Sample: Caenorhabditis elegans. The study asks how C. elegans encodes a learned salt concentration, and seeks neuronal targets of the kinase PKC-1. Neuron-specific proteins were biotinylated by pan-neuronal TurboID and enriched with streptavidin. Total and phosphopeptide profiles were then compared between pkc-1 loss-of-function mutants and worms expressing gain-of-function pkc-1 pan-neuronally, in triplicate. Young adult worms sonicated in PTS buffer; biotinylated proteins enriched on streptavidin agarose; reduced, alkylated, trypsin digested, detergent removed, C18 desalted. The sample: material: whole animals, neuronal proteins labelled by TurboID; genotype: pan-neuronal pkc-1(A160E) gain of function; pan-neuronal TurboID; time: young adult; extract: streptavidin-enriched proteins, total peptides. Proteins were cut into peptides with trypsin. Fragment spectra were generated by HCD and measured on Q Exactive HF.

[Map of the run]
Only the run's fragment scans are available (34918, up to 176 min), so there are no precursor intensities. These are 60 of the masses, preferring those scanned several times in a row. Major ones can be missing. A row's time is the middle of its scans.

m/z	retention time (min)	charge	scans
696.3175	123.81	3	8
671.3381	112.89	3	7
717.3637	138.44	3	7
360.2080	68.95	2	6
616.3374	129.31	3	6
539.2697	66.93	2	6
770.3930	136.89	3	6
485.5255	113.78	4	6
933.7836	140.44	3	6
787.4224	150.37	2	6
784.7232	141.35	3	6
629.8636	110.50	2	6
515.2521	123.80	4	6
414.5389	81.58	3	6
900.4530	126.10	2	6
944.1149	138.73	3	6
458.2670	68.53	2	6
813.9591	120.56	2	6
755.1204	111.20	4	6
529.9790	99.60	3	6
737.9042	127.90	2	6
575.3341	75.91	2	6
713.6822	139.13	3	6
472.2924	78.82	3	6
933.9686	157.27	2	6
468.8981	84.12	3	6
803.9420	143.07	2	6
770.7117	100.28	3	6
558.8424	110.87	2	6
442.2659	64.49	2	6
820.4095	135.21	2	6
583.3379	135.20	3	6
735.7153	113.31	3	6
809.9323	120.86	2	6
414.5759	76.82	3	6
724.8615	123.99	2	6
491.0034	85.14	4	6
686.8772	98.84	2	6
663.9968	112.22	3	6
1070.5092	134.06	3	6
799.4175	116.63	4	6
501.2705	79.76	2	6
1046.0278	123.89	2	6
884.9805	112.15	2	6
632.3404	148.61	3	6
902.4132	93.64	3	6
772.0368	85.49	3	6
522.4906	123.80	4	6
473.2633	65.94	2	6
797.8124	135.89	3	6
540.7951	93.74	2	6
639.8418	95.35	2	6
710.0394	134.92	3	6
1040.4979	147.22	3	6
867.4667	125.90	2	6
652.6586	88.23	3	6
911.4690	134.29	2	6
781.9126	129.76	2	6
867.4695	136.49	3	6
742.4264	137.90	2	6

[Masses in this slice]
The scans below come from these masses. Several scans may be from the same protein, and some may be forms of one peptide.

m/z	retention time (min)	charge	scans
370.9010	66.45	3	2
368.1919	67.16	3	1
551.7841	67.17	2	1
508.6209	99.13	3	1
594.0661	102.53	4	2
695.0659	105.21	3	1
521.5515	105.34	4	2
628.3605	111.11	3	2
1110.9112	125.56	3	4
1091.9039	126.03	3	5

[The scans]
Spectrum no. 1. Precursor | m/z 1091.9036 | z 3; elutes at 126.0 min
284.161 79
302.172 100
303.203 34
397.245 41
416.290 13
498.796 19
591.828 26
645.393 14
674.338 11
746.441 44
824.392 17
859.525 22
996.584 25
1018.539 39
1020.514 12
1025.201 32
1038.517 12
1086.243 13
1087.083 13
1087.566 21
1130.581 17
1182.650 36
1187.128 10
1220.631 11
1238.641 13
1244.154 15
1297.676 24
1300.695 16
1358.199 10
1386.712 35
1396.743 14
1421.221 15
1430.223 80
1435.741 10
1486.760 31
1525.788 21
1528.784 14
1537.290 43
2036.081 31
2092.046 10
Marked peaks: 303.203 (y3 +VGK), 416.290 (y4 +I), 645.393 (y6 +TQ), 746.441 (y7 +T), 859.525 (y8 +I), 996.584 (y9 +H), 498.796 (y9^2+), 1182.650 (y11 +GE), 591.828 (y11^2+), 1297.676 (y12 +D), 1396.743 (y13 +V), 1525.788 (y14 +E), 2036.081 (y19), 1018.539 (y19^2+), 1130.581 (y21^2+ +SH), 1187.128 (y22^2+ +L), 1244.154 (y23^2+ +N), 1300.695 (y24^2+ +L), 1358.199 (y25^2+ +D), 1386.712 (y26^2+ +G), 1430.223 (y27^2+ +S), 1486.760 (y28^2+ +I), 1537.290 (y29^2+ +T), 1025.201 (y29^3+), 302.172 (b3 +TVT), 674.338 (b7), 1238.641 (b12), 2092.046 (b20), 1528.784 (y29-NH3^2+), 284.161 (b3-H2O), 397.245 (b4-H2O), 1220.631 (b12-H2O)
Sequences that fit:
1. TVTISGDLNLSHPVNSIEVDGEHITTQIVGK - 99%
Protein: Propionyl-CoA carboxylase alpha chain, mitochondrial (pcca-1, Q19842)

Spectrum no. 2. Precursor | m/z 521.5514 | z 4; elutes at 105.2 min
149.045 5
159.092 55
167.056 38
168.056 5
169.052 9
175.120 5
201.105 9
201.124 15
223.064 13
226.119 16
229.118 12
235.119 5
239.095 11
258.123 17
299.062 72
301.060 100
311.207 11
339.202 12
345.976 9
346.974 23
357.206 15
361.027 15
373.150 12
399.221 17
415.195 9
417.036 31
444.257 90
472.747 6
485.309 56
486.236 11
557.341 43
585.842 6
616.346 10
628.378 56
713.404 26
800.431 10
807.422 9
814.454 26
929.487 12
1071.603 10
Marked peaks: 485.309 (y5), 616.346 (y6 +M), 713.404 (y7 +P), 357.206 (y7^2+), 800.431 (y8 +S), 1071.603 (b10), 585.842 (b11^2+ +V)
Sequences that fit:
1. EKAKVDLSTVVLSPMPGAIK - 90%
Protein: Propionyl-CoA carboxylase alpha chain, mitochondrial (pcca-1, Q19842)
Likely interfering peptide: LDWALPTAR [z=2] - 175.120 (y1), 229.118 (b2), 415.195 (b3), 444.257 (y4), 486.236 (b4), 557.341 (y5), 628.378 (y6), 814.454 (y7), 929.487 (y8)

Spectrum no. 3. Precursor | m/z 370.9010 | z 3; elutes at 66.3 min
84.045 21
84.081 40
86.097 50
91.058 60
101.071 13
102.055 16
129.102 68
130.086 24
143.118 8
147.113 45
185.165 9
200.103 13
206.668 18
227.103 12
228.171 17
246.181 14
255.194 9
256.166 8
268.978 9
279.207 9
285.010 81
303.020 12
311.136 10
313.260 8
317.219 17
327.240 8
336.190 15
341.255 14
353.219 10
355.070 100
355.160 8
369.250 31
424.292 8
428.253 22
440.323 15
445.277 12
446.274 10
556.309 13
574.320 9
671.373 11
Marked peaks: 147.113 (y1 +K), 246.181 (y2 +V), 317.219 (y3 +A), 445.277 (y4 +Q), 574.320 (y5 +E), 671.373 (y6 +P), 336.190 (y6^2+), 228.171 (b2 +VK), 327.240 (b3 +V), 440.323 (b4 +L), 129.102 (y1-H2O), 130.086 (y1-NH3), 428.253 (y4-NH3), 556.309 (y5-H2O), 341.255 (int. KVL), 355.160 (int. PEQ), 84.045 (immonium E-H2O), 84.081 (immonium K-NH3), 86.097 (immonium L/I), 101.071 (immonium Q), 102.055 (immonium E)
Sequences that fit:
1. VKVLPEQAVK - 99%
Protein: Propionyl-CoA carboxylase alpha chain, mitochondrial (pcca-1, Q19842)

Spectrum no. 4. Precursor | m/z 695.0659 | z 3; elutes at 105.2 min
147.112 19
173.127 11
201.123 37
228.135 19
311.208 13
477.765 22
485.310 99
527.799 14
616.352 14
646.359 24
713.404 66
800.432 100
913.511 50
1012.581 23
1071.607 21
The same neutral mass as scan 2, at another charge and at about the same time. Recurring here: scan 2's b10, y5, y6, y7 and y8.
Marked peaks: 147.112 (y1 +K), 485.310 (y5), 616.352 (y6 +M), 713.404 (y7 +P), 800.432 (y8 +S), 913.511 (y9 +L), 1012.581 (y10 +V), 1071.607 (b10), 477.765 (b9-H2O^2+), 527.799 (b10-NH3^2+), 173.127 (int. LS-CO), 201.123 (int. LS)
Sequences that fit:
1. EKAKVDLSTVVLSPMPGAIK - 90%
Protein: Propionyl-CoA carboxylase alpha chain, mitochondrial (pcca-1, Q19842)

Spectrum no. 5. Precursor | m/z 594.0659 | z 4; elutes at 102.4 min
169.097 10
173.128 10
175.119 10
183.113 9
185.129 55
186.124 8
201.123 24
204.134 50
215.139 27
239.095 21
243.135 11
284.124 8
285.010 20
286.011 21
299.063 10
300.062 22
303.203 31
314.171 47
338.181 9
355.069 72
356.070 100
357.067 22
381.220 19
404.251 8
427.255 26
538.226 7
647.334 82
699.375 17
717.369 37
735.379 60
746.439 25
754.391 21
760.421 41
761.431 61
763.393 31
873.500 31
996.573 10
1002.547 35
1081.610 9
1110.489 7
Relative to scan 1, the neutral mass is about 900.45 Da lighter. Shared peaks include scan 1's y3, y7 and y9. Moved by the same mass: that scan's b12 to 338.181 (b3 here).
Marked peaks: 204.134 (y2 +GK), 303.203 (y3 +V), 746.439 (y7), 996.573 (y9 +HI), 763.393 (y14^2+), 201.123 (b2 +LS), 338.181 (b3 +H), 735.379 (b7), 186.124 (y2-H2O), 754.391 (y14-H2O^2+), 183.113 (b2-H2O), 717.369 (b7-H2O), 173.128 (a2)
Sequences that fit:
1. LSHPVNSIEVDGEHITTQIVGK - 90%
Protein: Propionyl-CoA carboxylase alpha chain, mitochondrial (pcca-1, Q19842)

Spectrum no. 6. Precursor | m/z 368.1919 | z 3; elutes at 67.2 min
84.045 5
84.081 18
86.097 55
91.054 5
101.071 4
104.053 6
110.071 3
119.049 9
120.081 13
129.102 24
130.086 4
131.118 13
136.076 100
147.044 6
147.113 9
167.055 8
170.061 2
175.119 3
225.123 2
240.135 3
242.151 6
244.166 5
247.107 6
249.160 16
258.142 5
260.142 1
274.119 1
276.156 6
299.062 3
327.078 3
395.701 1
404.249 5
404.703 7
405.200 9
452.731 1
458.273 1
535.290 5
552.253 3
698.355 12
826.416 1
Marked peaks: 147.113 (y1 +K), 276.156 (y2 +E), 404.249 (y3 +K), 535.290 (y4 +M), 698.355 (y5 +Y), 826.416 (y6 +Q), 129.102 (y1-H2O), 130.086 (y1-NH3), 258.142 (y2-H2O), 404.703 (y6-H2O^2+), 405.200 (b6-H2O^2+), 249.160 (a2), 242.151 (int. LQ), 260.142 (int. MK), 552.253 (int. YMKE), 84.045 (immonium E-H2O), 84.081 (immonium K-NH3), 86.097 (immonium L/I), 101.071 (immonium Q), 104.053 (immonium M), 136.076 (immonium Y)
Sequences that fit:
1. YLQYMKEK - 99%
Protein: Propionyl-CoA carboxylase alpha chain, mitochondrial (pcca-1, Q19842)

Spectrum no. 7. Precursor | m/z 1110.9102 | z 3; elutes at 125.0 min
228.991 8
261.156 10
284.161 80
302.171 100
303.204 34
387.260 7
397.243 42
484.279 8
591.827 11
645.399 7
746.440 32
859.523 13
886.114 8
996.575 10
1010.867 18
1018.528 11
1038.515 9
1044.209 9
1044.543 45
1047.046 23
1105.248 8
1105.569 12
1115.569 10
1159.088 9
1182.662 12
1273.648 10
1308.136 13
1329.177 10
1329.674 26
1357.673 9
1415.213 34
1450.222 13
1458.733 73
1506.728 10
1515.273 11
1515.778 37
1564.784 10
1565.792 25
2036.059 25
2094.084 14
Marked peaks: 303.204 (y3 +VGK), 645.399 (y6 +TQI), 746.440 (y7 +T), 859.523 (y8 +I), 996.575 (y9 +H), 1182.662 (y11 +GE), 591.827 (y11^2+), 2036.059 (y19), 1018.528 (y19^2+), 1115.569 (y20^2+ +H[Carbamidomethyl]), 1159.088 (y21^2+ +S), 1329.177 (y24^2+ +LNL), 1415.213 (y26^2+ +GD), 1458.733 (y27^2+ +S), 1515.273 (y28^2+ +I), 1565.792 (y29^2+ +T), 302.171 (b3 +TVT), 1450.222 (y27-NH3^2+), 284.161 (b3-H2O), 397.243 (b4-H2O), 484.279 (b5-H2O), 1105.248 (p-NH3^3+), 1329.674 (y24^2+ iso1), 1515.778 (y28^2+ iso1)
Sequences that fit:
1. TVTISGDLNLSH[Carbamidomethyl]PVNSIEVDGEHITTQIVGK - 30%
Protein: Propionyl-CoA carboxylase alpha chain, mitochondrial (pcca-1, Q19842), if the peptide is right

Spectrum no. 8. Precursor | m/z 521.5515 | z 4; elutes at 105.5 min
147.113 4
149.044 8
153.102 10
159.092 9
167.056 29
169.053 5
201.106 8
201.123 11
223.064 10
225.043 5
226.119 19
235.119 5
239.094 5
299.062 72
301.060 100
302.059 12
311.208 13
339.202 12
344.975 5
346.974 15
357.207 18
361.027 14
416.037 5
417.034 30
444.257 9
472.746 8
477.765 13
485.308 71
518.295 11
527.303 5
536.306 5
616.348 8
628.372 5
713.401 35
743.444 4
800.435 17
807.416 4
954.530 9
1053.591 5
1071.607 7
Same precursor as scan 2 and at about the same time. Shared peaks include scan 2's b10, y5, y6, y7, y7^2+ and y8.
Marked peaks: 147.113 (y1 +K), 485.308 (y5), 616.348 (y6 +M), 713.401 (y7 +P), 357.207 (y7^2+), 800.435 (y8 +S), 1071.607 (b10), 536.306 (b10^2+), 954.530 (b9-H2O), 477.765 (b9-H2O^2+), 1053.591 (b10-H2O), 527.303 (b10-H2O^2+), 226.119 (int. PGA), 339.202 (int. PGAI)
Sequences that fit:
1. EKAKVDLSTVVLSPMPGAIK - 90%
Protein: Propionyl-CoA carboxylase alpha chain, mitochondrial (pcca-1, Q19842)

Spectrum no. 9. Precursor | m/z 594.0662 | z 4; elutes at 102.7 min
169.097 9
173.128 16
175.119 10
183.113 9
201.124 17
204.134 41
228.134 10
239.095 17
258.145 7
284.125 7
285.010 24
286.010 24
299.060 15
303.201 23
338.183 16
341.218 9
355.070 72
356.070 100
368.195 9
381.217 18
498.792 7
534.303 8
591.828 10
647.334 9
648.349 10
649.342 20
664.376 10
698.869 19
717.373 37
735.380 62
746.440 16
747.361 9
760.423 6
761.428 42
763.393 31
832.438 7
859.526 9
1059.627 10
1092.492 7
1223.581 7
The same precursor as scan 5 and at about the same time. Recurring here: that scan's b2, b3, b7, y2, y3, y7 and y14^2+.
Marked peaks: 204.134 (y2 +GK), 303.201 (y3 +V), 746.440 (y7), 859.526 (y8 +I), 498.792 (y9^2+ +H), 591.828 (y11^2+ +GE), 649.342 (y12^2+ +D), 698.869 (y13^2+ +V), 763.393 (y14^2+ +E), 201.124 (b2 +LS), 338.183 (b3 +H), 534.303 (b5 +PV), 648.349 (b6 +N), 735.380 (b7 +S), 368.195 (b7^2+), 183.113 (b2-H2O), 717.373 (b7-H2O), 173.128 (a2), 341.218 (int. QIV)
Sequences that fit:
1. LSHPVNSIEVDGEHITTQIVGK - 99%
Protein: Propionyl-CoA carboxylase alpha chain, mitochondrial (pcca-1, Q19842)

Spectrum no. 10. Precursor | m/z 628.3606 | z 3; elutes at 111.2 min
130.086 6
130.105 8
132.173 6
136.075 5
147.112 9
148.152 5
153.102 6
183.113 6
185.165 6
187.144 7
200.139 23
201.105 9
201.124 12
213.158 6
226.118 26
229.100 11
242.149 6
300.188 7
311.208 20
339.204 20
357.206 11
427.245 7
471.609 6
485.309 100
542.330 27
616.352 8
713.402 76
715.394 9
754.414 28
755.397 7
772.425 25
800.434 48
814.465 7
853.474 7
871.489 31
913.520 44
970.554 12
Compared with scan 4, this peptide measures about 200.12 Da lighter. Shared peaks include that scan's y1, y5, y6, y7, y8 and y9. Moved by the same mass: scan 4's b10 to 871.489 (b8 here).
Marked peaks: 147.112 (y1 +K), 485.309 (y5), 616.352 (y6 +M), 713.402 (y7 +P), 357.206 (y7^2+), 800.434 (y8 +S), 913.520 (y9 +L), 200.139 (b2 +AK), 772.425 (b7), 871.489 (b8 +V), 970.554 (b9 +V), 542.330 (b10^2+ +L), 130.086 (y1-NH3), 183.113 (b2-NH3), 754.414 (b7-H2O), 755.397 (b7-NH3), 853.474 (b8-H2O), 427.245 (b8-H2O^2+), 185.165 (int. VL-CO), 201.105 (int. PM-CO), 201.124 (int. LS), 213.158 (int. VL), 226.118 (int. PGA), 229.100 (int. PM), 242.149 (int. GAI), 339.204 (int. PGAI)
Sequences that fit:
1. AKVD[Carbamidomethyl]LSTVVLSPMPGAIK - 65%
Protein: Propionyl-CoA carboxylase alpha chain, mitochondrial (pcca-1, Q19842), if the peptide is right

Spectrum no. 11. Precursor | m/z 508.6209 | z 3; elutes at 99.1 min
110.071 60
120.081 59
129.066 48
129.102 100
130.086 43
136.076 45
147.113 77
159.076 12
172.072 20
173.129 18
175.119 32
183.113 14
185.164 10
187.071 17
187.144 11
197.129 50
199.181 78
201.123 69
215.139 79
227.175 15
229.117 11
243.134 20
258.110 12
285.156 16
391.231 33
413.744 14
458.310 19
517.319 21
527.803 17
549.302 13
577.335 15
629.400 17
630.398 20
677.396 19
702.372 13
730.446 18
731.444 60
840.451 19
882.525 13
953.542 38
Marked peaks: 147.113 (y1 +K), 391.231 (y3 +PF), 549.302 (y5 +GT), 677.396 (y6 +K), 840.451 (y7 +Y), 953.542 (y8 +L), 577.335 (y10^2+ +TV), 129.066 (b2 +AG), 258.110 (b3 +E), 129.102 (y1-H2O), 130.086 (y1-NH3), 120.081 (immonium F), 136.076 (immonium Y)
Sequences that fit:
1. AGEITVLYKGTPFK - 99%
Protein: Propionyl-CoA carboxylase alpha chain, mitochondrial (pcca-1, Q19842)

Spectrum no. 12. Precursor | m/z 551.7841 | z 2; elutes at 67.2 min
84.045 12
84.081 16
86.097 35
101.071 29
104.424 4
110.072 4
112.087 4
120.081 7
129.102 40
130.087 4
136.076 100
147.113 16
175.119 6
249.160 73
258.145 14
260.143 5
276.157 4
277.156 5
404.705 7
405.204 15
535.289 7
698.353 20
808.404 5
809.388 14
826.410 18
The same neutral mass as scan 6, at another charge and at about the same time. Recurring here: scan 6's y1, y2, y4, y5 and y6.
Marked peaks: 147.113 (y1 +K), 276.157 (y2 +E), 535.289 (y4 +MK), 698.353 (y5 +Y), 826.410 (y6 +Q), 277.156 (b2 +YL), 129.102 (y1-H2O), 130.087 (y1-NH3), 258.145 (y2-H2O), 808.404 (y6-H2O), 404.705 (y6-H2O^2+), 809.388 (b6-H2O), 405.204 (b6-H2O^2+), 249.160 (a2), 260.143 (int. MK), 84.045 (immonium E-H2O), 84.081 (immonium K-NH3), 86.097 (immonium L/I), 101.071 (immonium Q), 136.076 (immonium Y)
Sequences that fit:
1. YLQYMKEK - 99%
Protein: Propionyl-CoA carboxylase alpha chain, mitochondrial (pcca-1, Q19842)

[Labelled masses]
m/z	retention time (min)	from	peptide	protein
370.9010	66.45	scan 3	VKVLPEQAVK	pcca-1
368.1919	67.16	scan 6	YLQYMKEK	pcca-1
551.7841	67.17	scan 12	YLQYMKEK	pcca-1
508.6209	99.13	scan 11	AGEITVLYKGTPFK	pcca-1
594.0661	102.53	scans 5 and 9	LSHPVNSIEVDGEHITTQIVGK	pcca-1
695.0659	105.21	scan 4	EKAKVDLSTVVLSPMPGAIK	pcca-1
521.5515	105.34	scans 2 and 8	EKAKVDLSTVVLSPMPGAIK	pcca-1
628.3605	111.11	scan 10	AKVD[Carbamidomethyl]LSTVVLSPMPGAIK (uncertain)	pcca-1, if the peptide is right
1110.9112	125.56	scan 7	TVTISGDLNLSH[Carbamidomethyl]PVNSIEVDGEHITTQIVGK (only a guess)	pcca-1, if the peptide is right
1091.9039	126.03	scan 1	TVTISGDLNLSHPVNSIEVDGEHITTQIVGK	pcca-1

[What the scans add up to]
- Scans 1, 2, 3, 4, 5, 6, 8, 9, 11 and 12: 6 peptides of Propionyl-CoA carboxylase alpha chain, mitochondrial (pcca-1, Q19842). These scans cover residues 586-616 and 618-667 of its 724 residues. Scans 7 and 10 may belong here too.